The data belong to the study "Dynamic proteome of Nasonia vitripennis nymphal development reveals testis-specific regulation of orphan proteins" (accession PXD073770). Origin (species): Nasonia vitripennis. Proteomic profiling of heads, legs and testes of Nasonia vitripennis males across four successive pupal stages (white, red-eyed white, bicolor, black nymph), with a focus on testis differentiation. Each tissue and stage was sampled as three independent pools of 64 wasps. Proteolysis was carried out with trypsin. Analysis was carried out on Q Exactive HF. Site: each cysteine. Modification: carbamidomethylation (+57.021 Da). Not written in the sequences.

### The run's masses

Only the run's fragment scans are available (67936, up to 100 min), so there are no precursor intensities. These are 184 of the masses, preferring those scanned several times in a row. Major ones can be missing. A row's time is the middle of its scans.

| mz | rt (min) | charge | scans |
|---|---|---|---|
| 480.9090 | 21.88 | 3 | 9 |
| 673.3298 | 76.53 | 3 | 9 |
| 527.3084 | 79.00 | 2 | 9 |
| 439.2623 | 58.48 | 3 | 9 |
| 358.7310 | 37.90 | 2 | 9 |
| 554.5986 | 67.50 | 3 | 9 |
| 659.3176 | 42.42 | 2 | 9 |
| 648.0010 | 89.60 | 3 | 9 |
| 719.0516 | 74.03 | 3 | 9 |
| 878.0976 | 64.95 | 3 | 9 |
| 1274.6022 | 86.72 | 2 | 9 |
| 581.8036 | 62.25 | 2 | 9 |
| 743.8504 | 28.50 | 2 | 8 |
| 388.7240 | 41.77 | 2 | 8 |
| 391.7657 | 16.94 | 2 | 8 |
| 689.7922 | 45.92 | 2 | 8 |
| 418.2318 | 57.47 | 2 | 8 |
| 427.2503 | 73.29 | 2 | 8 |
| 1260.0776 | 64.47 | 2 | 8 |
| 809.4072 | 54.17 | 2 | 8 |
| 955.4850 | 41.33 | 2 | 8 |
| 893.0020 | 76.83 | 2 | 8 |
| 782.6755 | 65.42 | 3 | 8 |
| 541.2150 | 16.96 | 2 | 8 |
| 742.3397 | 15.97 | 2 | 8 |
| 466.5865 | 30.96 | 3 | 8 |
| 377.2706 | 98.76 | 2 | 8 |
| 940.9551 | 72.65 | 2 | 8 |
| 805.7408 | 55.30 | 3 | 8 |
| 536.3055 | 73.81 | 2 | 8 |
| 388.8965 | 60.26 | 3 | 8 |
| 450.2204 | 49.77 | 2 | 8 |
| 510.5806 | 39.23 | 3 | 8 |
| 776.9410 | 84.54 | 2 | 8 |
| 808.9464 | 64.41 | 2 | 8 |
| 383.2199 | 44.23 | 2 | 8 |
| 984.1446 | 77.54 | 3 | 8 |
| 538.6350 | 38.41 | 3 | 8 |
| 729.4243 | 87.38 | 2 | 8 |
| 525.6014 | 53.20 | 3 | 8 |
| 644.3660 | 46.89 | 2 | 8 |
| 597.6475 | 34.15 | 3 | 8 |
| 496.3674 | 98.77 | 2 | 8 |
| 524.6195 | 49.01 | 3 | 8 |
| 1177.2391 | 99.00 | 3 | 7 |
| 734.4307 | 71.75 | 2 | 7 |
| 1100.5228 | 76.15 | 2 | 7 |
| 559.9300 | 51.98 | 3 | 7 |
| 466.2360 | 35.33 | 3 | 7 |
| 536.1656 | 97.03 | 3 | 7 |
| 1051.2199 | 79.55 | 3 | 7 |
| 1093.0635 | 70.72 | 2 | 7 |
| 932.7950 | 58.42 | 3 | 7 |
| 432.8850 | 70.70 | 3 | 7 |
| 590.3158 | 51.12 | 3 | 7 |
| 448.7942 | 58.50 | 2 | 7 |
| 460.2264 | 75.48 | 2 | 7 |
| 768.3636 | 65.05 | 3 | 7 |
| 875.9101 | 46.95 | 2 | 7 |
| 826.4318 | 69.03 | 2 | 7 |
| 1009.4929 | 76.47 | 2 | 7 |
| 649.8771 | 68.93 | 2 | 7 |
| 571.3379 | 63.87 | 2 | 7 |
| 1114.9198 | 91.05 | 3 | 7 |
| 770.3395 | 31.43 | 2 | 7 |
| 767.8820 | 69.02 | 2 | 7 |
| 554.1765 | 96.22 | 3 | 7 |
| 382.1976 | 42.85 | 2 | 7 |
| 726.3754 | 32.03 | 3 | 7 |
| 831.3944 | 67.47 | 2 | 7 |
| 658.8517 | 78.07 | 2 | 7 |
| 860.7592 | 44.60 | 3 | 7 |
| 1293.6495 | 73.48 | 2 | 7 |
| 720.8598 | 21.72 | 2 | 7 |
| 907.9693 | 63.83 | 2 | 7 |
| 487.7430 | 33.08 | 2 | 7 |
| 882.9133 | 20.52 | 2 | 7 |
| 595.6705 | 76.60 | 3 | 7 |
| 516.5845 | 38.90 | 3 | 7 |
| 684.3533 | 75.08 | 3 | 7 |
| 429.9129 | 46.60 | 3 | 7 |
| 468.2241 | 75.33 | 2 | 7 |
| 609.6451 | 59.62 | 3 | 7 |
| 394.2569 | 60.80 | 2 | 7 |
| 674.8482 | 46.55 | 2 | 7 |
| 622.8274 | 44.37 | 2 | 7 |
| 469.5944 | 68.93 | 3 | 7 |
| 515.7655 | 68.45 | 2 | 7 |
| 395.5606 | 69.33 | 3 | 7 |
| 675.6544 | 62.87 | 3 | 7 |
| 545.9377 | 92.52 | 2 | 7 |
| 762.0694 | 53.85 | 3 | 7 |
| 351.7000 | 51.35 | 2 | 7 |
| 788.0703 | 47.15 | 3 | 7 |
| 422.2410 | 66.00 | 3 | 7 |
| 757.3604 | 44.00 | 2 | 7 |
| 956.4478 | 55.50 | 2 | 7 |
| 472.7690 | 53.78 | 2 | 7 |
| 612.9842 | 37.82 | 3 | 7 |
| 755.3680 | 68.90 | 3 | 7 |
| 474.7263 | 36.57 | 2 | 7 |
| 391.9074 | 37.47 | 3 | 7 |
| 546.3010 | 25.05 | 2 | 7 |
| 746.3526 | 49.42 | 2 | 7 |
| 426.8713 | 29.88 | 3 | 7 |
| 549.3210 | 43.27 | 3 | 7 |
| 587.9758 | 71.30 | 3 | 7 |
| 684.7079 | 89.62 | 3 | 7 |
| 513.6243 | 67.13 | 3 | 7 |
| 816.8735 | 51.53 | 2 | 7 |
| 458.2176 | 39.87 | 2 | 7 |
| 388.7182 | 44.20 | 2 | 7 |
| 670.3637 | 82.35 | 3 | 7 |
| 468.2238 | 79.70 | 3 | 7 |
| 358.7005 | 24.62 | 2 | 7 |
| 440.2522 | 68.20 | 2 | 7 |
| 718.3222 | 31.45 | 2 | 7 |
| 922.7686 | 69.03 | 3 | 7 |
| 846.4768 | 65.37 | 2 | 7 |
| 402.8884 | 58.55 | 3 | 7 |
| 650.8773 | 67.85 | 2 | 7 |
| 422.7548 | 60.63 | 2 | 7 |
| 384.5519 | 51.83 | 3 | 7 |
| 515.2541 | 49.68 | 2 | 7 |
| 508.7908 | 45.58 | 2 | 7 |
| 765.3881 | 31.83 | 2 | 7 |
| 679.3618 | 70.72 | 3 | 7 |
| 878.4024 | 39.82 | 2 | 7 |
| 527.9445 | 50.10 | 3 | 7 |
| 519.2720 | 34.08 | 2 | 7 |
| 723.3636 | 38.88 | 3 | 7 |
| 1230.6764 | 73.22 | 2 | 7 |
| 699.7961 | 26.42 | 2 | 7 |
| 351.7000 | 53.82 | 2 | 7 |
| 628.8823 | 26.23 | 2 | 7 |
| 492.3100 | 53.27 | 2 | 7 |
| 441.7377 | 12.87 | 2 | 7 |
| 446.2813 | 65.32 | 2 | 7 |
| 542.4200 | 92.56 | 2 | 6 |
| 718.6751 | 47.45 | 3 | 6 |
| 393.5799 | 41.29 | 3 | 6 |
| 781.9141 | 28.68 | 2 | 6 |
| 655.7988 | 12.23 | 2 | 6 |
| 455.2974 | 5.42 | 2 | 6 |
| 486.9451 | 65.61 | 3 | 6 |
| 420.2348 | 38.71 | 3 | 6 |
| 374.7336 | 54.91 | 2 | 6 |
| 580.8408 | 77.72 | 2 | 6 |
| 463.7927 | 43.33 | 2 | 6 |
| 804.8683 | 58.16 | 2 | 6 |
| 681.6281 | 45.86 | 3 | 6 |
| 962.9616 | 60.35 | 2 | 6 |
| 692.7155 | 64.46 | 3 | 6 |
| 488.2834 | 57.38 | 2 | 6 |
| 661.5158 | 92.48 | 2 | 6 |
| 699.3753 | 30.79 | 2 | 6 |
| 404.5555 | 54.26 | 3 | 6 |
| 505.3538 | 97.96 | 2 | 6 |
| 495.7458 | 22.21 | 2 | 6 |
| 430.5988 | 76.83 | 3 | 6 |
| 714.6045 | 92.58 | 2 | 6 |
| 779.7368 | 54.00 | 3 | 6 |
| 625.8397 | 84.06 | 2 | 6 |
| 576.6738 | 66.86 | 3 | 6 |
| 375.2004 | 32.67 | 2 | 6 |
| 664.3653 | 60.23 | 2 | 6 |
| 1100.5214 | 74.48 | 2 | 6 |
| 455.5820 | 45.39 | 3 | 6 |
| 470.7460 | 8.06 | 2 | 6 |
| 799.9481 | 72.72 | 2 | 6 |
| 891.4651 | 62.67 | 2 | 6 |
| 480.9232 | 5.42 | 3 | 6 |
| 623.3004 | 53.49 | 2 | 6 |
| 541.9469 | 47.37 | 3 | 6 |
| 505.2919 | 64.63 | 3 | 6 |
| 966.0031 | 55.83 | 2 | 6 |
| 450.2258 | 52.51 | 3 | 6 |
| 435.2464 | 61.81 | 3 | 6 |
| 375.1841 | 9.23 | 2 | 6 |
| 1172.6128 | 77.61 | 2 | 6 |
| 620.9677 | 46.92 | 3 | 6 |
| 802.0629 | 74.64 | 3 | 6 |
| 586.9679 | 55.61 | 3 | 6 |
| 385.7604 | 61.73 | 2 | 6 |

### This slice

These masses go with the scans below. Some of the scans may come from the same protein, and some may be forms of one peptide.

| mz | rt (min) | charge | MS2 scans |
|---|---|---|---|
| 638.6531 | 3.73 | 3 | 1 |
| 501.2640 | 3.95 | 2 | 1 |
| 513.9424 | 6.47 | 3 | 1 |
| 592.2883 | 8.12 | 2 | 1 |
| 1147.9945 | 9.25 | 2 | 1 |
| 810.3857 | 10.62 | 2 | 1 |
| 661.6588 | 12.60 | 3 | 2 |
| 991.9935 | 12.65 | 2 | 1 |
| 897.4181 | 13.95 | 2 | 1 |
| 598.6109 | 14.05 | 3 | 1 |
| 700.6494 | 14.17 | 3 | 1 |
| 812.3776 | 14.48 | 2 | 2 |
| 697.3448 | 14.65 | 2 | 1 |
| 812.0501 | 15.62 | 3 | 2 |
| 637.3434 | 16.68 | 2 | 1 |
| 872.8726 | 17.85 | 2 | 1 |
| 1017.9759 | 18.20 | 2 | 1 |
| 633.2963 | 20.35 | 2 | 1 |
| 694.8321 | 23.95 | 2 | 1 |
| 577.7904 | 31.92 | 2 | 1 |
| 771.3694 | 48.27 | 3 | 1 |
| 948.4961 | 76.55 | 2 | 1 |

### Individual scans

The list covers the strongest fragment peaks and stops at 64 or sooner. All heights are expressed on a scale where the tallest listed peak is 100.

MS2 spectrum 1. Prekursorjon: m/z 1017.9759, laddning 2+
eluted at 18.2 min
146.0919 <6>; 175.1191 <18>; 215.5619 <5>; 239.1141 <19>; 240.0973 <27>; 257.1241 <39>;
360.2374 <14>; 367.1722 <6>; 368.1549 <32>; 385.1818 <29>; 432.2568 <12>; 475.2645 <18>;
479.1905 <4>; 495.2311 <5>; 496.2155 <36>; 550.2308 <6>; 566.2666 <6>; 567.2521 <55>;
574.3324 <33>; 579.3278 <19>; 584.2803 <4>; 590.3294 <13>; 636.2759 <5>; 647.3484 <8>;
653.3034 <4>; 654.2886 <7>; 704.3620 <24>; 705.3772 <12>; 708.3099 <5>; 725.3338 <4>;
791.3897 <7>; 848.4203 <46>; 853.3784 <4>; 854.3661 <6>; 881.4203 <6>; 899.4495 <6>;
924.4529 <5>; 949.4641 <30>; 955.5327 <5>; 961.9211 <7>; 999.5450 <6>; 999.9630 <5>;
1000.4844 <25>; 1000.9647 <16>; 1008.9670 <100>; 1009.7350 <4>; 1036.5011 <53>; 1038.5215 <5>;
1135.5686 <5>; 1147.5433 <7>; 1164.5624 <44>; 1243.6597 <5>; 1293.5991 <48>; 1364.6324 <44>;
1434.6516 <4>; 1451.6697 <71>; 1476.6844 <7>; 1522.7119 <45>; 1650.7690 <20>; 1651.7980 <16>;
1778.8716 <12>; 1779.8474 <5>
What each peak is: 175.1191 y1, 432.2568 y4, 590.3294 y6, 647.3484 y7, 704.3620 y8, 791.3897 y9, 848.4203 y10, 949.4641 y11, 1036.5011 y12, 1164.5624 y13, 1293.5991 y14, 1364.6324 y15, 1451.6697 y16, 1522.7119 y17, 1650.7690 y18, 257.1241 b2, 385.1818 b3, 584.2803 b5, 1147.5433 y13-NH3, 1434.6516 y16-NH3, 239.1141 b2-H2O, 240.0973 b2-NH3, 367.1722 b3-H2O, 368.1549 b3-NH3, 495.2311 b4-H2O, 496.2155 b4-NH3, 566.2666 b5-H2O, 567.2521 b5-NH3, 653.3034 b6-H2O, 654.2886 b6-NH3, 853.3784 b8-H2O, 854.3661 b8-NH3, 1008.9670 p-H2O 2+
Proposed sequence: QQQQASAEQSTGSGGGTGSIR (confidence 0.99)
From: BAT2 N-terminal domain-containing protein (A0A7M7IUA9)

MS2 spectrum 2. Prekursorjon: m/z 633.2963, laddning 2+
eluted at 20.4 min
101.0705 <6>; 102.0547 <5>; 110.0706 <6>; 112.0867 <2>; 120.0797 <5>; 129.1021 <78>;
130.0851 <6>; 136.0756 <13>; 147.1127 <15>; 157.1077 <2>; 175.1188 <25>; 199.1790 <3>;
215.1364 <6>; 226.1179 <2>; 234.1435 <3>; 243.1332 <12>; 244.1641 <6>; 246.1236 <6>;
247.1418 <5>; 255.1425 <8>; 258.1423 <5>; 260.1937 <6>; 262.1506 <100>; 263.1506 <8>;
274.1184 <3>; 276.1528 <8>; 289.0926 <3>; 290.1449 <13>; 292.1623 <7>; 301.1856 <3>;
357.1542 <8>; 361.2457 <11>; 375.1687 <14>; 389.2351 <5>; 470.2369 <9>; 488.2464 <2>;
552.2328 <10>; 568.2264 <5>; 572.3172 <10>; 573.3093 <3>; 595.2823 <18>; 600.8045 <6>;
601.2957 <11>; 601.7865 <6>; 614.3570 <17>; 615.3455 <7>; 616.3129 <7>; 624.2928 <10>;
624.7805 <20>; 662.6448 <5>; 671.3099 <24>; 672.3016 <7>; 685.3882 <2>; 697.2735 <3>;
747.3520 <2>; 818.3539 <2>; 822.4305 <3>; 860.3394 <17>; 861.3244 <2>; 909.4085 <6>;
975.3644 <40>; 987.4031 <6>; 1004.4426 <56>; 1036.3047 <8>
What each peak is: 175.1188 y1, 262.1506 y2, 595.2823 y5, 909.4085 y9, 671.3099 b7, 1004.4426 b10, 157.1077 y1-H2O, 624.2928 p-H2O 2+, 624.7805 p-NH3 2+, 102.0547 immonium E, 112.0867 immonium R-NH3, 120.0797 immonium F
Proposed sequence: RAEGAADFADSR (confidence 0.90)
From: BAT2 N-terminal domain-containing protein (A0A7M7IUA9)

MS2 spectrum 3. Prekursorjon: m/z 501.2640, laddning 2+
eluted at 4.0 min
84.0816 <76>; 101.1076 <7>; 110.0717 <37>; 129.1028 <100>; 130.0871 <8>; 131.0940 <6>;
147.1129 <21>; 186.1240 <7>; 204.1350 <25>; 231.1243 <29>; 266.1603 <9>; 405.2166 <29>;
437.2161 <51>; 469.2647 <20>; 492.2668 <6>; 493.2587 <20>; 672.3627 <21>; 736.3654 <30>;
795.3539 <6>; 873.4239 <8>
What each peak is: 147.1129 y1, 204.1350 y2, 736.3654 y7, 873.4239 y8, 437.2161 y8 2+, 266.1603 b2, 129.1028 y1-H2O, 130.0871 y1-NH3, 186.1240 y2-H2O, 672.3627 y7-CH4SO, 405.2166 y8-CH4SO 2+, 101.1076 a1, 469.2647 p-CH4SO 2+, 84.0816 immonium K-NH3, 110.0717 immonium H
Proposed sequence: KHGM[Oxidation]QSLGK (confidence 0.99)
From: BAT2 N-terminal domain-containing protein (A0A7M7IUA9)

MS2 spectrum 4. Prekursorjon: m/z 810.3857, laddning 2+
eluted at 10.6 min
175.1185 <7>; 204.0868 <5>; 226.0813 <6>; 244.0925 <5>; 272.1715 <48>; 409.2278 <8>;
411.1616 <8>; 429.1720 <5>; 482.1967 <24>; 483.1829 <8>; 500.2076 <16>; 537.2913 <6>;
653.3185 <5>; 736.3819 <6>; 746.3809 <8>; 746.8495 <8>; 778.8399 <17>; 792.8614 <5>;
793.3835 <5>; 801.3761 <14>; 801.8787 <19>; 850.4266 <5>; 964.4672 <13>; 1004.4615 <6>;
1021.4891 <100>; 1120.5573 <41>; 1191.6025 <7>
What each peak is: 175.1185 y1, 272.1715 y2, 409.2278 y3, 537.2913 y4, 736.3819 y6, 850.4266 y7, 964.4672 y8, 1021.4891 y9, 1120.5573 y10, 1191.6025 y11, 653.3185 y12 2+, 244.0925 b2, 429.1720 b4, 500.2076 b5, 1004.4615 y9-NH3, 226.0813 b2-H2O, 411.1616 b4-H2O, 482.1967 b5-H2O, 483.1829 b5-NH3, 801.3761 p-H2O 2+, 801.8787 p-H2O 2+ iso1
Proposed sequence: ENANAVGNNAQQHPR (confidence 0.99)
From: BAT2 N-terminal domain-containing protein (A0A7M7IUA9)

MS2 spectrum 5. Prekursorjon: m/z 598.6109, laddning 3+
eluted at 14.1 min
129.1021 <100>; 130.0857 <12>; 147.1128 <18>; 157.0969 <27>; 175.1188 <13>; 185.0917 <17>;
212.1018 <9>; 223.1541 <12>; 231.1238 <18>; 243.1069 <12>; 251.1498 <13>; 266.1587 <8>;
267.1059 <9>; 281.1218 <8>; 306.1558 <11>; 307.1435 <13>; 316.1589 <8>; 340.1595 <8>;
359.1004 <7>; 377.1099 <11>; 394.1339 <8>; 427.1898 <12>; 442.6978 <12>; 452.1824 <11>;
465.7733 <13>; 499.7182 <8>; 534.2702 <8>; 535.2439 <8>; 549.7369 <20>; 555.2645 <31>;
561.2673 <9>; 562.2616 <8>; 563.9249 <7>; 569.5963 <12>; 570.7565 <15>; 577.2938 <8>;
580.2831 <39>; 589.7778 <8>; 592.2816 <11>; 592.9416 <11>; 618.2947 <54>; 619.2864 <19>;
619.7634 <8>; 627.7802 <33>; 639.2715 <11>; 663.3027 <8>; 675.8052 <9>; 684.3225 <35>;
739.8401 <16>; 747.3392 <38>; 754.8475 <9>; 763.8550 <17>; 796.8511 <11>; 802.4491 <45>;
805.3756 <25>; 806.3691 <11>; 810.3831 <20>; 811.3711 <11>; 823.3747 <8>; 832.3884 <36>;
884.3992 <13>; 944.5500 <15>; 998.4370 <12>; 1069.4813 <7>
What each peak is: 175.1188 y1, 561.2673 y6, 618.2947 y7, 747.3392 y8, 884.3992 y9, 442.6978 y9 2+, 998.4370 y10, 499.7182 y10 2+, 1069.4813 y11, 535.2439 y11 2+, 570.7565 y12 2+, 627.7802 y13 2+, 684.3225 y14 2+, 805.3756 y16 2+, 185.0917 b2, 427.1898 b4, 675.8052 y14-NH3 2+, 739.8401 y15-NH3 2+, 796.8511 y16-NH3 2+, 281.1218 b3-H2O, 157.0969 a2, 592.9416 p-NH3 3+, 243.1069 internal GNA, 340.1595 internal PNQ
Proposed sequence: SPNQLNAANHEGSGGNAR (confidence 0.90)
From: BAT2 N-terminal domain-containing protein (A0A7M7IUA9)

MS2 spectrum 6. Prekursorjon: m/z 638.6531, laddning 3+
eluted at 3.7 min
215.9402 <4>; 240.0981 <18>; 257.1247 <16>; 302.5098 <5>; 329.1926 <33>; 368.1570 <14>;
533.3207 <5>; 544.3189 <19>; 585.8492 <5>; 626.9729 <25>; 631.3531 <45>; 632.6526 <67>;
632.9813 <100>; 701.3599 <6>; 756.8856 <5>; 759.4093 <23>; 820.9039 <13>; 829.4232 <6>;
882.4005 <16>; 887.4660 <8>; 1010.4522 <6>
What each peak is: 329.1926 y3, 544.3189 y5, 631.3531 y6, 759.4093 y7, 887.4660 y8, 701.3599 y12 2+, 829.4232 y14 2+, 257.1247 b2, 820.9039 y14-NH3 2+, 240.0981 b2-NH3, 368.1570 b3-NH3, 882.4005 b7-NH3, 1010.4522 b8-NH3, 632.6526 p-H2O 3+, 632.9813 p-NH3 3+
Proposed sequence: QQQQKEEQQQSSKPGR (confidence 0.90)
From: BAT2 N-terminal domain-containing protein (A0A7M7IUA9)

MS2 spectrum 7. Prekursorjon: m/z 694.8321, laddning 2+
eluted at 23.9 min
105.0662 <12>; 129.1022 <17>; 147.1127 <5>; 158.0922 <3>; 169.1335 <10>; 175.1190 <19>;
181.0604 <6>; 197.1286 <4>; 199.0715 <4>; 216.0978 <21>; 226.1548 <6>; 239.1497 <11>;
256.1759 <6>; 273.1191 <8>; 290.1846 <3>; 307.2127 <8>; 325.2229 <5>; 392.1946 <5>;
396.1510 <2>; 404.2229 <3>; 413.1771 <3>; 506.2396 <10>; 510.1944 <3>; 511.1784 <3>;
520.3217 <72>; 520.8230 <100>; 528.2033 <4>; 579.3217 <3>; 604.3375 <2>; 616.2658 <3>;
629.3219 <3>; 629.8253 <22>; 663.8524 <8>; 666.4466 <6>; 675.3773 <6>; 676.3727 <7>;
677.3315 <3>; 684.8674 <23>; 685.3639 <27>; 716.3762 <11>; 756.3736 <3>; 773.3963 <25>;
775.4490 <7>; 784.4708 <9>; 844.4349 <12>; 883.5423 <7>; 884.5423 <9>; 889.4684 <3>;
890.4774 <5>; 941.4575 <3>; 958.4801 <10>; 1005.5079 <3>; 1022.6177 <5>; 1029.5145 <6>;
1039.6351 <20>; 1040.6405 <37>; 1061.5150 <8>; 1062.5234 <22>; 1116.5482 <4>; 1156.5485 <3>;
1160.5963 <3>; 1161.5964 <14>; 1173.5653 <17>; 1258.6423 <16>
What each peak is: 147.1127 y1, 392.1946 y3, 506.2396 y4, 716.3762 y6, 773.3963 y7, 844.4349 y8, 958.4801 y9, 1029.5145 y10, 1116.5482 y11, 1173.5653 y12, 216.0978 b2, 273.1191 b3, 616.2658 b7, 129.1022 y1-H2O, 756.3736 y7-NH3, 941.4575 y9-NH3, 1156.5485 y12-NH3, 199.0715 b2-NH3, 413.1771 b5-H2O, 528.2033 b6-NH3
Proposed sequence: SQGSANAGPINNMK (confidence 0.99)
From: BAT2 N-terminal domain-containing protein (A0A7M7IUA9)
Further peaks fit a co-eluting peptide: KPVGDDVATVTQR, charge 2, m/z 693.37; its peaks: 175.1190 y1, 226.1548 b2, 325.2229 b3, 404.2229 y3, 604.3375 y5, 675.3773 y6, 889.4684 y8, 1061.5150 y10, 1160.5963 y11

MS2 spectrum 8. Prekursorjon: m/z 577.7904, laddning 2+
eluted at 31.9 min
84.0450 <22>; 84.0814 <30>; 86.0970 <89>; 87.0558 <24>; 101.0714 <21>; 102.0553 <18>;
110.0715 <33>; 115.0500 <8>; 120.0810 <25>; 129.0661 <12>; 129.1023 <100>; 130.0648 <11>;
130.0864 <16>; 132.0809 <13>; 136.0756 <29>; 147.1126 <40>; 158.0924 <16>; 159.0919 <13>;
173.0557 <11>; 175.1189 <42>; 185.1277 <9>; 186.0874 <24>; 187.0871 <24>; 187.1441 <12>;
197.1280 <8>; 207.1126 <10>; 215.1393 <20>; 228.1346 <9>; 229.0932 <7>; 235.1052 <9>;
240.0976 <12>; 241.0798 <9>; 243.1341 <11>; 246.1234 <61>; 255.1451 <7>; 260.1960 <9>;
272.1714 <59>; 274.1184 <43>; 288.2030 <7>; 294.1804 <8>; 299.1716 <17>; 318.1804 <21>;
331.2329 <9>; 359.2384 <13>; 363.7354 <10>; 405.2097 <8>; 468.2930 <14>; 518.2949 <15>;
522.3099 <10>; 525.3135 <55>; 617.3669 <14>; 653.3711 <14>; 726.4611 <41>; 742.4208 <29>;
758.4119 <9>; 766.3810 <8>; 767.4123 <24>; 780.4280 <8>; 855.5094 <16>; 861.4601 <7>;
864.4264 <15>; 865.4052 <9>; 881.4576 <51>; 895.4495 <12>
What each peak is: 175.1189 y1, 272.1714 y2, 468.2930 y4, 525.3135 y5, 653.3711 y6, 767.4123 y7, 881.4576 y8, 274.1184 b2, 158.0924 y1-NH3, 255.1451 y2-NH3, 864.4264 y8-NH3, 246.1234 a2, 294.1804 internal PVP, 84.0450 immonium Q-NH3, 87.0558 immonium N, 101.0714 immonium Q, 159.0919 immonium W
Proposed sequence: SWNNQGPVPR (confidence 0.99)
From: BAT2 N-terminal domain-containing protein (A0A7M7IUA9)
Further peaks fit a co-eluting peptide: DGSDYVINGSK, charge 2, m/z 577.77; its peaks: 147.1126 y1, 173.0557 b2, 405.2097 y4, 518.2949 y5, 780.4280 y7, 895.4495 y8

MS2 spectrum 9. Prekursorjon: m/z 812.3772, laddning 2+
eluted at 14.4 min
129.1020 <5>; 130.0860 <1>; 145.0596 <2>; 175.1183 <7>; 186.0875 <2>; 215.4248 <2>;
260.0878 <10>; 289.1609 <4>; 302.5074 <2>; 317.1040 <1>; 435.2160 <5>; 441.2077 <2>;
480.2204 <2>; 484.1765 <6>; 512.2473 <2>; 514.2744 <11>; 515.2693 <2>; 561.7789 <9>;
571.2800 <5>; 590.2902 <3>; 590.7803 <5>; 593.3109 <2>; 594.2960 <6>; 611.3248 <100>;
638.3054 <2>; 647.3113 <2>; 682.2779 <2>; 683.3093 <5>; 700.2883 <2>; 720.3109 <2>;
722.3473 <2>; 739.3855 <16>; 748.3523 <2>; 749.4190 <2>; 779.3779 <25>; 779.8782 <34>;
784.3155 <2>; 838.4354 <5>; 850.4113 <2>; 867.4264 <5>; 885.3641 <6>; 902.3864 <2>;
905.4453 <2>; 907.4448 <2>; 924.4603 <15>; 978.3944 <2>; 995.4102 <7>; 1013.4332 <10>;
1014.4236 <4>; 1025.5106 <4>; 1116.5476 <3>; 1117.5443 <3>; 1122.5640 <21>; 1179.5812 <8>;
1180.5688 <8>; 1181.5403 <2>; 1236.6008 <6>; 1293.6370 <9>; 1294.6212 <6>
What each peak is: 175.1183 y1, 289.1609 y2, 514.2744 y4, 611.3248 y5, 739.3855 y6, 867.4264 y7, 924.4603 y8, 1025.5106 y9, 1122.5640 y10, 561.7789 y10 2+, 1179.5812 y11, 590.2902 y11 2+, 1236.6008 y12, 1293.6370 y13, 647.3113 y13 2+, 145.0596 b2, 260.0878 b3, 700.2883 b9, 885.3641 b11, 1013.4332 b12, 594.2960 y5-NH3, 722.3473 y6-NH3, 850.4113 y7-NH3, 907.4448 y8-NH3, 638.3054 y13-H2O 2+, 484.1765 b7-H2O, 682.2779 b9-H2O, 995.4102 b12-H2O, 186.0875 internal GQ, 512.2473 internal PTGQQ
Proposed sequence: SGDAGGGPTGQQPPQNR (confidence 0.99)
From: a variant or close relative of BAT2 N-terminal domain-containing protein (A0A7M7IUA9)
Further peaks fit a co-eluting peptide: VGREEPAVSM[Oxidation]DSSGGK, charge 2, m/z 811.38; its peaks: 435.2160 y5, 571.2800 b5, 784.3155 y8, 838.4354 b8

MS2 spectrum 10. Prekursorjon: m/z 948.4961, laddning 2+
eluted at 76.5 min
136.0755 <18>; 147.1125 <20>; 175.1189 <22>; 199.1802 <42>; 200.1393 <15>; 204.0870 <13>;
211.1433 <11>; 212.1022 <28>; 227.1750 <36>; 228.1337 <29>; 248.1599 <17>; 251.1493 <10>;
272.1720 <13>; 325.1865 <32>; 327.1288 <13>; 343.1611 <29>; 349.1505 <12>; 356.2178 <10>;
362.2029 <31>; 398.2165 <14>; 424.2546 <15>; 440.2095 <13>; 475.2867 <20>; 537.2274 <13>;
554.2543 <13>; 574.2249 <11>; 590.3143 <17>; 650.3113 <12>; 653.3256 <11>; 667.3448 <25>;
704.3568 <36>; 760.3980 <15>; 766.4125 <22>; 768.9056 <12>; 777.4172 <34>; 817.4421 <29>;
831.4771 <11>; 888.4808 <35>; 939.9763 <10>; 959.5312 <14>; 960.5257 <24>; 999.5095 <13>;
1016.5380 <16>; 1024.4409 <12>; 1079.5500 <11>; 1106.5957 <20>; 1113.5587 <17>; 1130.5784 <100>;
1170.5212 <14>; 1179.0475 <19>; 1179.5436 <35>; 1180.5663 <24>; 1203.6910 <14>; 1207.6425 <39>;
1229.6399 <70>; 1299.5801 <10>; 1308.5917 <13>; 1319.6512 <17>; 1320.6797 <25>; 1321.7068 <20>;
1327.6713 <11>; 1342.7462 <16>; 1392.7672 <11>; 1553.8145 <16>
What each peak is: 147.1125 y1, 248.1599 y2, 362.2029 y3, 475.2867 y4, 590.3143 y5, 704.3568 y6, 817.4421 y7, 888.4808 y8, 1016.5380 y9, 1130.5784 y10, 1229.6399 y11, 1342.7462 y12, 1553.8145 y14, 777.4172 y14 2+, 228.1337 b2, 343.1611 b3, 440.2095 b4, 554.2543 b5, 667.3448 b6, 766.4125 b7, 1079.5500 b10, 999.5095 y9-NH3, 1113.5587 y10-NH3, 768.9056 y14-NH3 2+, 537.2274 b5-NH3, 650.3113 b6-NH3, 200.1393 a2, 939.9763 p-NH3 2+, 212.1022 internal PN, 325.1865 internal PNL, 327.1288 internal NDP, 424.2546 internal PNLV
Proposed sequence: LNDPNLVNQALNDINTK (confidence 0.99)
From: BAT2 N-terminal domain-containing protein (A0A7M7IUA9)

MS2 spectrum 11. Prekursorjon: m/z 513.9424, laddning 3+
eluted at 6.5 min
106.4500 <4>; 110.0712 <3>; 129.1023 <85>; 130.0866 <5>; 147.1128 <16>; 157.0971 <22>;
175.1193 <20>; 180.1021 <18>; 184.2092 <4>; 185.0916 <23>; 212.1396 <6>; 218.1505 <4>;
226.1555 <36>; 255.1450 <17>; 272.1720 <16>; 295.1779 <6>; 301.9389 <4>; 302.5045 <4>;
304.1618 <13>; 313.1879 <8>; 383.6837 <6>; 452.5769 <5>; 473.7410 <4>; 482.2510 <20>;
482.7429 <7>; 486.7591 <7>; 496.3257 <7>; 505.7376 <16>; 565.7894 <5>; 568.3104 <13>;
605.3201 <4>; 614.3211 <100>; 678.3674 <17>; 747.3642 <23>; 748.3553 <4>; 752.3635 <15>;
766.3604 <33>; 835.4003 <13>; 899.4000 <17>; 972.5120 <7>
What each peak is: 175.1193 y1, 304.1618 y2, 747.3642 y6, 972.5120 y8, 486.7591 y8 2+, 565.7894 y10 2+, 614.3211 y11 2+, 678.3674 y12 2+, 185.0916 b2, 313.1879 b3, 157.0971 b3 2+, 568.3104 b6, 605.3201 y11-H2O 2+, 295.1779 b3-H2O, 226.1555 internal PK
Proposed sequence: SPKPSAPKGEKEER (confidence 0.99)
From: BAT2 N-terminal domain-containing protein (A0A7M7IUA9)

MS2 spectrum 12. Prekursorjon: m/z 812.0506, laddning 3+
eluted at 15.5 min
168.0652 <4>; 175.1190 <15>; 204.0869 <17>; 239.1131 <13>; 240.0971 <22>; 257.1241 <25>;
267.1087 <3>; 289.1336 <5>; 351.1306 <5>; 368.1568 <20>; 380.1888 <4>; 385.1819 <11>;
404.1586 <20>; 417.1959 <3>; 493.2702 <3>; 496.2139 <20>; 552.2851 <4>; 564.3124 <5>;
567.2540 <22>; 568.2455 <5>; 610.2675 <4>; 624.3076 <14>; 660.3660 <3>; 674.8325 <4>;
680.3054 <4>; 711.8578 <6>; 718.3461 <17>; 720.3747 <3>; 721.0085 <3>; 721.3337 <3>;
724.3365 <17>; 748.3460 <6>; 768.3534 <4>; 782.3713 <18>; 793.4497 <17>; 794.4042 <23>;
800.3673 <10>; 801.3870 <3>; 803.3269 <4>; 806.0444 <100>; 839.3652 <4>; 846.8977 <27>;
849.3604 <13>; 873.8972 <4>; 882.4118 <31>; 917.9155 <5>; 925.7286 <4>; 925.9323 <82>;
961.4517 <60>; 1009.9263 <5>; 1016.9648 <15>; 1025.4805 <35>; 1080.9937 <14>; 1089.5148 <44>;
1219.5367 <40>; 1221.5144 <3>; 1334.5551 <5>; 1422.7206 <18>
Relative to scan 1, the neutral mass is about 399.19 Da heavier. Recurring here: that scan's b2, b3 and y1.
What each peak is: 175.1190 y1, 552.2851 y11 2+, 624.3076 y13 2+, 674.8325 y14 2+, 718.3461 y15 2+, 782.3713 y16 2+, 846.8977 y17 2+, 882.4118 y18 2+, 925.9323 y19 2+, 961.4517 y20 2+, 1025.4805 y21 2+, 1089.5148 y22 2+, 257.1241 b2, 385.1819 b3, 873.8972 y18-NH3 2+, 1016.9648 y21-NH3 2+, 1080.9937 y22-NH3 2+, 239.1131 b2-H2O, 240.0971 b2-NH3, 368.1568 b3-NH3, 496.2139 b4-NH3, 567.2540 b5-NH3, 724.3365 b7-H2O, 806.0444 p-H2O 3+
Proposed sequence: QQQQASAEQSTGSGGGTGSIRNER (confidence 0.99)
From: BAT2 N-terminal domain-containing protein (A0A7M7IUA9)

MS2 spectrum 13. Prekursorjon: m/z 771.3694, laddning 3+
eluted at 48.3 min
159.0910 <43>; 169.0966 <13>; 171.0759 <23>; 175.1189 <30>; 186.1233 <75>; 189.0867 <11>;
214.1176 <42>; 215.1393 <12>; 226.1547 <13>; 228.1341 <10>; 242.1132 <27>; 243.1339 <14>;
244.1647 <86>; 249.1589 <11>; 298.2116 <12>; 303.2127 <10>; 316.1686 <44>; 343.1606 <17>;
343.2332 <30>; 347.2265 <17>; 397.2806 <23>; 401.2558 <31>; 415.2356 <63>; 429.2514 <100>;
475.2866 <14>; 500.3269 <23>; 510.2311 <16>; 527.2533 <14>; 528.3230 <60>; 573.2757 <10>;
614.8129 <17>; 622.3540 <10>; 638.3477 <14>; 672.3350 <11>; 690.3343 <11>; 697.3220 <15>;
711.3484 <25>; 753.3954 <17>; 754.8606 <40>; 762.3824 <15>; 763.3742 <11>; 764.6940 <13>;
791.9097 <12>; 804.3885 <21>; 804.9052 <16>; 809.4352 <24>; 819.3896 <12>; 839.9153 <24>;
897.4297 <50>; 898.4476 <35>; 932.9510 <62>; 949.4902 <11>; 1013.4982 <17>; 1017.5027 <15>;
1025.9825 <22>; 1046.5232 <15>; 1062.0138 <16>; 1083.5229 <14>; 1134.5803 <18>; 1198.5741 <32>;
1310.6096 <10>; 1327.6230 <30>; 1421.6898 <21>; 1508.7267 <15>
What each peak is: 175.1189 y1, 303.2127 y2, 690.3343 y5, 819.3896 y6, 1421.6898 y11, 711.3484 y11 2+, 1508.7267 y12, 754.8606 y12 2+, 804.3885 y13 2+, 839.9153 y14 2+, 897.4297 y15 2+, 932.9510 y16 2+, 1025.9825 y17 2+, 189.0867 b2, 415.2356 y3-NH3, 672.3350 y5-H2O, 171.0759 b2-H2O, 242.1132 b3-H2O, 764.6940 p-H2O 3+, 159.0910 immonium W
Proposed sequence: STAWADAVSPTFEKEEEEKR with an M+2 precursor (confidence 0.99)
From: BAT2 N-terminal domain-containing protein (A0A7M7IUA9)

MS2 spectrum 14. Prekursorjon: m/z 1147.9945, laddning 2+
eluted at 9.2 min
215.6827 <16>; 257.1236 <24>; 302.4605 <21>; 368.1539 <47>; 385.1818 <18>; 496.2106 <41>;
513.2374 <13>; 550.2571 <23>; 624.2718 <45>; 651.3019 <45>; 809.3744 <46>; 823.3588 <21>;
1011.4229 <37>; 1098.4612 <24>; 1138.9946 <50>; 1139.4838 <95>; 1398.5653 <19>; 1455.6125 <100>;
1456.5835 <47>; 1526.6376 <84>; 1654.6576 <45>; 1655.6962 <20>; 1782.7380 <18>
What each peak is: 550.2571 y6, 651.3019 y7, 809.3744 y9, 1011.4229 y11, 1098.4612 y12, 1398.5653 y15, 1526.6376 y17, 1654.6576 y18, 1782.7380 y19, 257.1236 b2, 385.1818 b3, 513.2374 b4, 368.1539 b3-NH3, 496.2106 b4-NH3, 624.2718 b5-NH3, 823.3588 b7-NH3, 1138.9946 p-H2O 2+, 1139.4838 p-NH3 2+
Proposed sequence: QQQQQQAGGNESSDSATGGSSSR (confidence 0.99)
From: BAT2 N-terminal domain-containing protein (A0A7M7IUA9)

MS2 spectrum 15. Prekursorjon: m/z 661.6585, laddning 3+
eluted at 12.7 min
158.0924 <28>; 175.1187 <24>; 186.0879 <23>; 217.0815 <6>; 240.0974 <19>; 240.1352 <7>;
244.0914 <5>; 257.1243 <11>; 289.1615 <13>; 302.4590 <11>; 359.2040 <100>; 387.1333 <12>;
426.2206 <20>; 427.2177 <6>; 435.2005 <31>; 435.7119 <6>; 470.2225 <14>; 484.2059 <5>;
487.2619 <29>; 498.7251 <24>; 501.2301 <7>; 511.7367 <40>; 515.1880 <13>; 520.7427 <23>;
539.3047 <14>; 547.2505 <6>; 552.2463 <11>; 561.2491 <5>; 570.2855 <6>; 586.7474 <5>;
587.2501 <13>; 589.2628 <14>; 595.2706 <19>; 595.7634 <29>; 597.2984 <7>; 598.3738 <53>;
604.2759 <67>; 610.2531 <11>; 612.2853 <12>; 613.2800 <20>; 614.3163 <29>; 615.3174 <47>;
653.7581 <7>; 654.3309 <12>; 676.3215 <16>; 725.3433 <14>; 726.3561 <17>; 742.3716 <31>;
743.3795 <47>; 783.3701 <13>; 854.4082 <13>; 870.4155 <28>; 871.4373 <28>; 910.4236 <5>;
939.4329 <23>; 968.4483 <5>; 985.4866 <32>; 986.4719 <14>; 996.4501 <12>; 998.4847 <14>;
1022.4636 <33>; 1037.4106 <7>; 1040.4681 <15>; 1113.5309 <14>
What each peak is: 175.1187 y1, 359.2040 y3, 487.2619 y4, 615.3174 y5, 743.3795 y6, 871.4373 y7, 985.4866 y8, 1113.5309 y9, 501.2301 b4, 614.3163 b5, 742.3716 b6, 870.4155 b7, 435.7119 b7 2+, 998.4847 b8, 158.0924 y1-NH3, 726.3561 y6-NH3, 854.4082 y7-NH3, 427.2177 y7-H2O 2+, 968.4483 y8-NH3, 240.1352 b2-H2O, 484.2059 b4-NH3, 597.2984 b5-NH3, 725.3433 b6-NH3, 612.2853 b10-NH3 2+, 676.3215 b11-NH3 2+, 244.0914 internal DQ, 257.1243 internal QQ
Proposed sequence: KEDQLQQQNQQQQPSR (confidence 0.99)
From: BAT2 N-terminal domain-containing protein (A0A7M7IUA9)

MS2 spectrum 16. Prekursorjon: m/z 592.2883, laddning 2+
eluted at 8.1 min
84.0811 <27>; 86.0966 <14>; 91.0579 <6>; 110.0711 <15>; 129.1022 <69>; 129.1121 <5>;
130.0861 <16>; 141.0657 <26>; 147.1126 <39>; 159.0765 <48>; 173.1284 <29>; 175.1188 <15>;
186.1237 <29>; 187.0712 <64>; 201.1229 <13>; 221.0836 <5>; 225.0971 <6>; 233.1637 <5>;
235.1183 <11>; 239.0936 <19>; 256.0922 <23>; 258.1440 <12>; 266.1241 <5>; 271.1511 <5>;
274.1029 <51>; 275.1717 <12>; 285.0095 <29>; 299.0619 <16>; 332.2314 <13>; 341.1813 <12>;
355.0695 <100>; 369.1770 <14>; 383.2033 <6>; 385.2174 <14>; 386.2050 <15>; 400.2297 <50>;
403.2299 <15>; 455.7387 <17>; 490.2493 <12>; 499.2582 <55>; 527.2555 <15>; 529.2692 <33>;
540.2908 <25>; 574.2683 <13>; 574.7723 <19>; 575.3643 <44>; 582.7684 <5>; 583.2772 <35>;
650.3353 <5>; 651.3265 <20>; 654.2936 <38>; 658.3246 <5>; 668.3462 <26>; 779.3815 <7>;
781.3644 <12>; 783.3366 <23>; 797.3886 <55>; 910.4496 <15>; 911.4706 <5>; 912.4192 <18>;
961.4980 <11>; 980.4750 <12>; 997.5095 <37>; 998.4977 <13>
What each peak is: 147.1126 y1, 275.1717 y2, 403.2299 y3, 540.2908 y4, 668.3462 y5, 797.3886 y6, 455.7387 y7 2+, 997.5095 y8, 499.2582 y8 2+, 187.0712 b2, 274.1029 b3, 129.1022 y1-H2O, 130.0861 y1-NH3, 258.1440 y2-NH3, 385.2174 y3-H2O, 386.2050 y3-NH3, 651.3265 y5-NH3, 779.3815 y6-H2O, 980.4750 y8-NH3, 490.2493 y8-H2O 2+, 256.0922 b3-H2O, 369.1770 b4-H2O, 159.0765 a2, 583.2772 p-H2O 2+, 173.1284 internal SL-CO, 201.1229 internal SL, 266.1241 internal QH, 84.0811 immonium K-NH3, 86.0966 immonium L/I, 110.0711 immonium H
Proposed sequence: GESLEQHQQK (confidence 0.99)
From: BAT2 N-terminal domain-containing protein (A0A7M7IUA9)

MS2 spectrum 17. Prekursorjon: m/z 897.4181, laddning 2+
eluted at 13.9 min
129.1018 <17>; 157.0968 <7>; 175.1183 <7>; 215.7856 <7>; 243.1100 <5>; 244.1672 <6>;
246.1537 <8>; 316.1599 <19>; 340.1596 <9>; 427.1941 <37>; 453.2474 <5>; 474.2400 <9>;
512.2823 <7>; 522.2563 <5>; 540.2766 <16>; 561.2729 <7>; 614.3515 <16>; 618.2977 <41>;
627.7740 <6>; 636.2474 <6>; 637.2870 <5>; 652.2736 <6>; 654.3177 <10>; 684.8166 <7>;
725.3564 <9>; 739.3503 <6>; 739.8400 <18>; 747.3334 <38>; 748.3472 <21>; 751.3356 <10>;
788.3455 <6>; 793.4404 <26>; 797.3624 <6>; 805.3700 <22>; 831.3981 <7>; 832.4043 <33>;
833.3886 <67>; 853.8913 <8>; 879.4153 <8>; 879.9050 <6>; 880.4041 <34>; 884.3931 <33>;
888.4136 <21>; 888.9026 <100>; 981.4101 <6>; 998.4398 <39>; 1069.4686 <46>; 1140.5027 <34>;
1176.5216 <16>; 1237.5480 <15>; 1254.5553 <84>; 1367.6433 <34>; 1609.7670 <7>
Same neutral mass as scan 5, at another charge and at about the same time. The peaks in common include scan 5's y6, y7, y8, y9, y10, y11, y13 2+ and y16 2+.
What each peak is: 175.1183 y1, 246.1537 y2, 474.2400 y5, 561.2729 y6, 618.2977 y7, 747.3334 y8, 884.3931 y9, 998.4398 y10, 1069.4686 y11, 1140.5027 y12, 1254.5553 y13, 627.7740 y13 2+, 1367.6433 y14, 748.3472 y15 2+, 1609.7670 y16, 805.3700 y16 2+, 853.8913 y17 2+, 427.1941 b4, 540.2766 b5, 654.3177 b6, 725.3564 b7, 1176.5216 b11, 981.4101 y10-NH3, 1237.5480 y13-NH3, 739.3503 y15-H2O 2+, 739.8400 y15-NH3 2+, 637.2870 b6-NH3, 157.0968 a2, 512.2823 a5, 888.4136 p-H2O 2+, 888.9026 p-NH3 2+, 243.1100 internal NQ, 340.1596 internal PNQ, 453.2474 internal PNQL
Proposed sequence: SPNQLNAANHEGSGGNAR (confidence 0.99)
From: BAT2 N-terminal domain-containing protein (A0A7M7IUA9)

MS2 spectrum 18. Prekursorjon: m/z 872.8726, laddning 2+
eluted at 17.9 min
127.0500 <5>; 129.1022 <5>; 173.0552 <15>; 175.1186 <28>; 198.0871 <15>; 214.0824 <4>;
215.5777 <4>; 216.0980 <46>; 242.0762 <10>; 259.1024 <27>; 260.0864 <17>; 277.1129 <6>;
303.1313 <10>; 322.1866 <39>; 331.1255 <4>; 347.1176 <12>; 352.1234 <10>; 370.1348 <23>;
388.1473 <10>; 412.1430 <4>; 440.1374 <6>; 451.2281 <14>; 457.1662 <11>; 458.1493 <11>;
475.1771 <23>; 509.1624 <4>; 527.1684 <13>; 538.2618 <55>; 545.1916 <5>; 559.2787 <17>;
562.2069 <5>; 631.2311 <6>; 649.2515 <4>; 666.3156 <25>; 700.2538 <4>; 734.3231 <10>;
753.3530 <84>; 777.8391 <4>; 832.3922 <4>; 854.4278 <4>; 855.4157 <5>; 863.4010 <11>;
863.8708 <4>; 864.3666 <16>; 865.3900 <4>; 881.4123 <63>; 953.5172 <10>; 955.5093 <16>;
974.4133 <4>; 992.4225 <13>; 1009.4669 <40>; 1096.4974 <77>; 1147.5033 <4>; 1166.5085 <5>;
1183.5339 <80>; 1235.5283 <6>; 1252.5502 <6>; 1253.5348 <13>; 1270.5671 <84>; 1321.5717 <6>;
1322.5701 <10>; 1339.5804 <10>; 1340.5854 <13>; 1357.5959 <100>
What each peak is: 175.1186 y1, 322.1866 y2, 451.2281 y3, 538.2618 y4, 666.3156 y5, 753.3530 y6, 881.4123 y7, 1009.4669 y8, 1096.4974 y9, 1183.5339 y10, 1270.5671 y11, 1357.5959 y12, 173.0552 b2, 260.0864 b3, 388.1473 b4, 475.1771 b5, 562.2069 b6, 863.4010 y7-H2O, 1166.5085 y10-NH3, 1252.5502 y11-H2O, 1253.5348 y11-NH3, 1339.5804 y12-H2O, 1340.5854 y12-NH3, 734.3231 y13-H2O 2+, 777.8391 y14-H2O 2+, 242.0762 b3-H2O, 370.1348 b4-H2O, 457.1662 b5-H2O, 458.1493 b5-NH3, 631.2311 b7-H2O, 863.8708 p-H2O 2+, 864.3666 p-NH3 2+, 198.0871 internal SQ-H2O, 216.0980 internal SQ, 303.1313 internal SQS, 331.1255 internal DSQ
Proposed sequence: GDSQSSSSQQSQSEFR (confidence 0.99)
From: BAT2 N-terminal domain-containing protein (A0A7M7IUA9)

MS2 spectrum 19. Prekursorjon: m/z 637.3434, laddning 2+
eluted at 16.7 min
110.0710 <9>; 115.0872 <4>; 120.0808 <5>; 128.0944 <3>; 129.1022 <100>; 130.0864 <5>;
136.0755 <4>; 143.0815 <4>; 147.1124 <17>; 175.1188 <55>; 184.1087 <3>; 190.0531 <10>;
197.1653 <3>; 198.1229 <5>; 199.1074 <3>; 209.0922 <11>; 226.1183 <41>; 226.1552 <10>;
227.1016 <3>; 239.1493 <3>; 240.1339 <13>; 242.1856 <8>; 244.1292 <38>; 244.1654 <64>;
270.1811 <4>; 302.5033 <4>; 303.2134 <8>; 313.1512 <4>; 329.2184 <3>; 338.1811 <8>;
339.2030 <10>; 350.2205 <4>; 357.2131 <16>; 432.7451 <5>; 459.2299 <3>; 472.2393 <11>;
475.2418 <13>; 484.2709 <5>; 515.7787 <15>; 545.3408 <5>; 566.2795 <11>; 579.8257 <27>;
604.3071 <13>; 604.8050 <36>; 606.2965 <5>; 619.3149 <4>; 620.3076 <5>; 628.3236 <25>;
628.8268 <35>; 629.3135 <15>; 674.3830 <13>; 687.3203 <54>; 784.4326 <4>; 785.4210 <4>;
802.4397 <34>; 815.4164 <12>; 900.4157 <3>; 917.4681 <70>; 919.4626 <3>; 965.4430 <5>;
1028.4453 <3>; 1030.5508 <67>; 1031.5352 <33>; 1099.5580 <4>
What each peak is: 175.1188 y1, 303.2134 y2, 545.3408 y4, 674.3830 y5, 802.4397 y6, 917.4681 y7, 1030.5508 y8, 515.7787 y8 2+, 579.8257 y9 2+, 244.1292 b2, 357.2131 b3, 472.2393 b4, 1099.5580 b9, 784.4326 y6-H2O, 785.4210 y6-NH3, 226.1183 b2-H2O, 227.1016 b2-NH3, 339.2030 b3-H2O, 329.2184 a3, 628.8268 p-NH3 2+, 242.1856 internal KL
Proposed sequence: DKLDQEEIKR (confidence 0.99)
From: BAT2 N-terminal domain-containing protein (A0A7M7IUA9)

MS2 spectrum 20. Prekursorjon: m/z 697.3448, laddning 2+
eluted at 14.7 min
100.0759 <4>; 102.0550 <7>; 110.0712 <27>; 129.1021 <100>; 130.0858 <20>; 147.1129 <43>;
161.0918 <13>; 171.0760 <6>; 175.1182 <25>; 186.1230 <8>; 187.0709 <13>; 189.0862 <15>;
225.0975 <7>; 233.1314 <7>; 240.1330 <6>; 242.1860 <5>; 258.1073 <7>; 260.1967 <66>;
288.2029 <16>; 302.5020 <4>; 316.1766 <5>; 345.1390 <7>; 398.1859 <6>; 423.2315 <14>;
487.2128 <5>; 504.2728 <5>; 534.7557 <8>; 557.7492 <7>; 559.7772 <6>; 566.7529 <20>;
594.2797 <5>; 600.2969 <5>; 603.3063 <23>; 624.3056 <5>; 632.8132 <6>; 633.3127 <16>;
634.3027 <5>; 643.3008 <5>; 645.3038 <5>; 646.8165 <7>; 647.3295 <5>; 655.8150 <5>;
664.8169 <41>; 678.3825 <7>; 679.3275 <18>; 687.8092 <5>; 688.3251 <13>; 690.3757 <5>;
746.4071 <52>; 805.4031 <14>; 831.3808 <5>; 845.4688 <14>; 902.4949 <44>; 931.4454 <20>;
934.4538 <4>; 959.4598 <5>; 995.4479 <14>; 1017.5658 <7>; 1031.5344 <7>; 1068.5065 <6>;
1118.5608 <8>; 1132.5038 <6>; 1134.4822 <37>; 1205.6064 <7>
What each peak is: 147.1129 y1, 260.1967 y2, 746.4071 y7, 845.4688 y8, 902.4949 y9, 1031.5344 y10, 1118.5608 y11, 559.7772 y11 2+, 1205.6064 y12, 603.3063 y12 2+, 646.8165 y13 2+, 189.0862 b2, 1134.4822 b12, 129.1021 y1-H2O, 130.0858 y1-NH3, 242.1860 y2-H2O, 171.0760 b2-H2O, 258.1073 b3-H2O, 345.1390 b4-H2O, 161.0918 a2, 688.3251 p-H2O 2+, 187.0709 internal EG, 102.0550 immonium E
Proposed sequence: TSSSEGVGAKDDIK (confidence 0.99)
From: BAT2 N-terminal domain-containing protein (A0A7M7IUA9)
Further peaks fit a co-eluting peptide: M[Oxidation]IHSQM[Oxidation]ESEIR, charge 2, m/z 696.81; its peaks: 175.1182 y1, 288.2029 y2, 398.1859 b3, 504.2728 y4, 995.4479 y8, 1132.5038 y9

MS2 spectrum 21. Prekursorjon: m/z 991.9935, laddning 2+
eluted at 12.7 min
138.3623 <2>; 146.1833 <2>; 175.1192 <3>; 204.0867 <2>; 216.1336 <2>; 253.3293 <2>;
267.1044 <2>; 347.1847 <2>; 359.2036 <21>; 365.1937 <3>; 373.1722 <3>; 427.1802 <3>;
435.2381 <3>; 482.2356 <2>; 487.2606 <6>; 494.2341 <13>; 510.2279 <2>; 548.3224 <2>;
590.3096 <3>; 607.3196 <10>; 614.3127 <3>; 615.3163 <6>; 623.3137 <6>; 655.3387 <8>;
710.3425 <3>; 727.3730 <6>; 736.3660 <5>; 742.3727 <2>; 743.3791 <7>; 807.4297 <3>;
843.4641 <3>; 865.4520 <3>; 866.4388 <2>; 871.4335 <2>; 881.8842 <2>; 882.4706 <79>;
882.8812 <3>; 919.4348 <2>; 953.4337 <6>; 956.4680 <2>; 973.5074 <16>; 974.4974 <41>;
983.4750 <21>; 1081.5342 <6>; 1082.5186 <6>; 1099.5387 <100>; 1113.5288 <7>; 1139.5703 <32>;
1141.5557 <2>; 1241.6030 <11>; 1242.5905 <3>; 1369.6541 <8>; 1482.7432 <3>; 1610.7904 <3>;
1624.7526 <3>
Same neutral mass as scan 15, in a different charge state and at about the same time. The peaks in common include that scan's b6, y1, y3, y4, y5, y6, y7 and y9.
What each peak is: 175.1192 y1, 359.2036 y3, 487.2606 y4, 615.3163 y5, 743.3791 y6, 871.4335 y7, 1113.5288 y9, 1241.6030 y10, 1369.6541 y11, 1482.7432 y12, 1610.7904 y13, 373.1722 b3, 614.3127 b5, 742.3727 b6, 1624.7526 b13, 919.4348 y15-NH3 2+, 983.4750 p-NH3 2+, 482.2356 internal QQQP
Proposed sequence: KEDQLQQQNQQQQPSR (confidence 0.90)
From: BAT2 N-terminal domain-containing protein (A0A7M7IUA9)

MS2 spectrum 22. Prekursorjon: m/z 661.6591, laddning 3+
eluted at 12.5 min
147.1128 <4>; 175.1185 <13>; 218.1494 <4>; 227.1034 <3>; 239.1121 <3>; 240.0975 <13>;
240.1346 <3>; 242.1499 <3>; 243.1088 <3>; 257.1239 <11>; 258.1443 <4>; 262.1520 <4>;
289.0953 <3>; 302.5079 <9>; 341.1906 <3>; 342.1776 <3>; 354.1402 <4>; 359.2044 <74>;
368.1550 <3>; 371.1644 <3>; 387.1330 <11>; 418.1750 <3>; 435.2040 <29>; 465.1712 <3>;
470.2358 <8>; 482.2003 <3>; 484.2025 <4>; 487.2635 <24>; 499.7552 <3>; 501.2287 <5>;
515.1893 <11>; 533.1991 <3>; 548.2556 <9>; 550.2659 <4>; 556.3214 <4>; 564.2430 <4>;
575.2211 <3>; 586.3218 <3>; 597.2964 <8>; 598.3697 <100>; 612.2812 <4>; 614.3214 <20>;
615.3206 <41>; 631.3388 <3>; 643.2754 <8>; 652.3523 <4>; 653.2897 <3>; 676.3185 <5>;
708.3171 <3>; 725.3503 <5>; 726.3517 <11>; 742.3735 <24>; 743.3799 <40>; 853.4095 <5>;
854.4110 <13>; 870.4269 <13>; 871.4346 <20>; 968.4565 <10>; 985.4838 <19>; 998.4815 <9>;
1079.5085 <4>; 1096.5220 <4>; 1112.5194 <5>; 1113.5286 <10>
The same precursor as scan 15 and at about the same time. Shared peaks include that scan's y1, y3, y4, y5, y6, y7, y8 and y9.
What each peak is: 175.1185 y1, 262.1520 y2, 359.2044 y3, 487.2635 y4, 615.3206 y5, 743.3799 y6, 871.4346 y7, 985.4838 y8, 1113.5286 y9, 258.1443 b2, 501.2287 b4, 614.3214 b5, 742.3735 b6, 870.4269 b7, 998.4815 b8, 499.7552 b8 2+, 1112.5194 b9, 341.1906 y3-H2O, 342.1776 y3-NH3, 470.2358 y4-NH3, 726.3517 y6-NH3, 854.4110 y7-NH3, 968.4565 y8-NH3, 1096.5220 y9-NH3, 240.1346 b2-H2O, 484.2025 b4-NH3, 597.2964 b5-NH3, 725.3503 b6-NH3, 853.4095 b7-NH3, 548.2556 b9-NH3 2+, 612.2812 b10-NH3 2+, 676.3185 b11-NH3 2+, 586.3218 a5, 242.1499 internal QL, 243.1088 internal QN, 257.1239 internal QQ, 371.1644 internal QQN
Proposed sequence: KEDQLQQQNQQQQPSR (confidence 0.99)
From: BAT2 N-terminal domain-containing protein (A0A7M7IUA9)

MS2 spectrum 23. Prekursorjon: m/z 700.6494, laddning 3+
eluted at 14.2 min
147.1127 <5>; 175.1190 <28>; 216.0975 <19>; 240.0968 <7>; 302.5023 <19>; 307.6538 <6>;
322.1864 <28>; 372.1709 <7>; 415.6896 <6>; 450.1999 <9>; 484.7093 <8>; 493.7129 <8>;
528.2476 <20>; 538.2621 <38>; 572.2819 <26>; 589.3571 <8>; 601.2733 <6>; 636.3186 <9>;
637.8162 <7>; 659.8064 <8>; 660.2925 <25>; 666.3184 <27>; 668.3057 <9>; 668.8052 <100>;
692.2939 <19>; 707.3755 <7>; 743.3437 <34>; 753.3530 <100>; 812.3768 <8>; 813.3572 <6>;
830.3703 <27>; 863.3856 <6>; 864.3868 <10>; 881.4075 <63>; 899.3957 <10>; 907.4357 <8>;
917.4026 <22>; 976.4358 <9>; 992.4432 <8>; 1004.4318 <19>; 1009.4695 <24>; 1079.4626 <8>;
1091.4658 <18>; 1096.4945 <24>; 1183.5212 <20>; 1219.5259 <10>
Against scan 18, this peptide measures about 355.20 Da heavier. The peaks in common include that scan's y2, y4, y5, y6, y7, y8, y9 and y10. Moved by the same mass: that scan's b2 to 528.2476 (b6 here), b4 to 743.3437 (b8 here), b5 to 830.3703 (b9 here), b6 to 917.4026 (b10 here).
What each peak is: 175.1190 y1, 322.1864 y2, 538.2621 y4, 666.3184 y5, 753.3530 y6, 881.4075 y7, 1009.4695 y8, 1096.4945 y9, 1183.5212 y10, 528.2476 b6, 743.3437 b8, 372.1709 b8 2+, 830.3703 b9, 415.6896 b9 2+, 917.4026 b10, 1004.4318 b11, 1091.4658 b12, 1219.5259 b13, 863.3856 y7-H2O, 864.3868 y7-NH3, 992.4432 y8-NH3, 1079.4626 y9-NH3, 812.3768 b9-H2O, 813.3572 b9-NH3, 899.3957 b10-H2O, 450.1999 b10-H2O 2+, 493.7129 b11-H2O 2+, 976.4358 a11, 216.0975 internal SQ
Proposed sequence: AAGRGDSQSSSSQQSQSEFR (confidence 0.99)
From: BAT2 N-terminal domain-containing protein (A0A7M7IUA9)

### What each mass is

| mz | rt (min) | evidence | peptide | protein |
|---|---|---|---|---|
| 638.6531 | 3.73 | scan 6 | QQQQKEEQQQSSKPGR | BAT2 N-terminal domain-containing protein (A0A7M7IUA9) |
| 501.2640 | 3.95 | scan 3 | KHGM[Oxidation]QSLGK | BAT2 N-terminal domain-containing protein (A0A7M7IUA9) |
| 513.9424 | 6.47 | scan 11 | SPKPSAPKGEKEER | BAT2 N-terminal domain-containing protein (A0A7M7IUA9) |
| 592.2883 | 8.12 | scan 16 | GESLEQHQQK | BAT2 N-terminal domain-containing protein (A0A7M7IUA9) |
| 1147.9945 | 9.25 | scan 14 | QQQQQQAGGNESSDSATGGSSSR | BAT2 N-terminal domain-containing protein (A0A7M7IUA9) |
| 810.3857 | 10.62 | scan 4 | ENANAVGNNAQQHPR | BAT2 N-terminal domain-containing protein (A0A7M7IUA9) |
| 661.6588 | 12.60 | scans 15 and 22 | KEDQLQQQNQQQQPSR | BAT2 N-terminal domain-containing protein (A0A7M7IUA9) |
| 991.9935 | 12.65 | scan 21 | KEDQLQQQNQQQQPSR | BAT2 N-terminal domain-containing protein (A0A7M7IUA9) |
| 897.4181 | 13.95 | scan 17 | SPNQLNAANHEGSGGNAR | BAT2 N-terminal domain-containing protein (A0A7M7IUA9) |
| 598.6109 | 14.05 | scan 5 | SPNQLNAANHEGSGGNAR | BAT2 N-terminal domain-containing protein (A0A7M7IUA9) |
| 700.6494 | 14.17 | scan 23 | AAGRGDSQSSSSQQSQSEFR | BAT2 N-terminal domain-containing protein (A0A7M7IUA9) |
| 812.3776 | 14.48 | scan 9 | SGDAGGGPTGQQPPQNR | a variant or close relative of BAT2 N-terminal domain-containing protein (A0A7M7IUA9) |
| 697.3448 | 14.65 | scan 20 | TSSSEGVGAKDDIK | BAT2 N-terminal domain-containing protein (A0A7M7IUA9) |
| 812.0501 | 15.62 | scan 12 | QQQQASAEQSTGSGGGTGSIRNER | BAT2 N-terminal domain-containing protein (A0A7M7IUA9) |
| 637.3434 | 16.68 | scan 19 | DKLDQEEIKR | BAT2 N-terminal domain-containing protein (A0A7M7IUA9) |
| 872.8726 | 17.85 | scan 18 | GDSQSSSSQQSQSEFR | BAT2 N-terminal domain-containing protein (A0A7M7IUA9) |
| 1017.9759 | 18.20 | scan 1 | QQQQASAEQSTGSGGGTGSIR | BAT2 N-terminal domain-containing protein (A0A7M7IUA9) |
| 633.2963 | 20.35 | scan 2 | RAEGAADFADSR | BAT2 N-terminal domain-containing protein (A0A7M7IUA9) |
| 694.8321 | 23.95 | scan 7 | SQGSANAGPINNMK | BAT2 N-terminal domain-containing protein (A0A7M7IUA9) |
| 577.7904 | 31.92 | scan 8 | SWNNQGPVPR | BAT2 N-terminal domain-containing protein (A0A7M7IUA9) |
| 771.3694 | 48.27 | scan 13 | STAWADAVSPTFEKEEEEKR with an M+2 precursor | BAT2 N-terminal domain-containing protein (A0A7M7IUA9) |
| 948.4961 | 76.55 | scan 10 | LNDPNLVNQALNDINTK | BAT2 N-terminal domain-containing protein (A0A7M7IUA9) |

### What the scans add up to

- Scans 1, 2, 3, 4, 5, 6, 7, 8, 9, 10, 11, 12, 13, 14, 15, 16, 17, 18, 19, 20, 21, 22 and 23: 20 peptides of BAT2 N-terminal domain-containing protein (A0A7M7IUA9) or of its close relatives.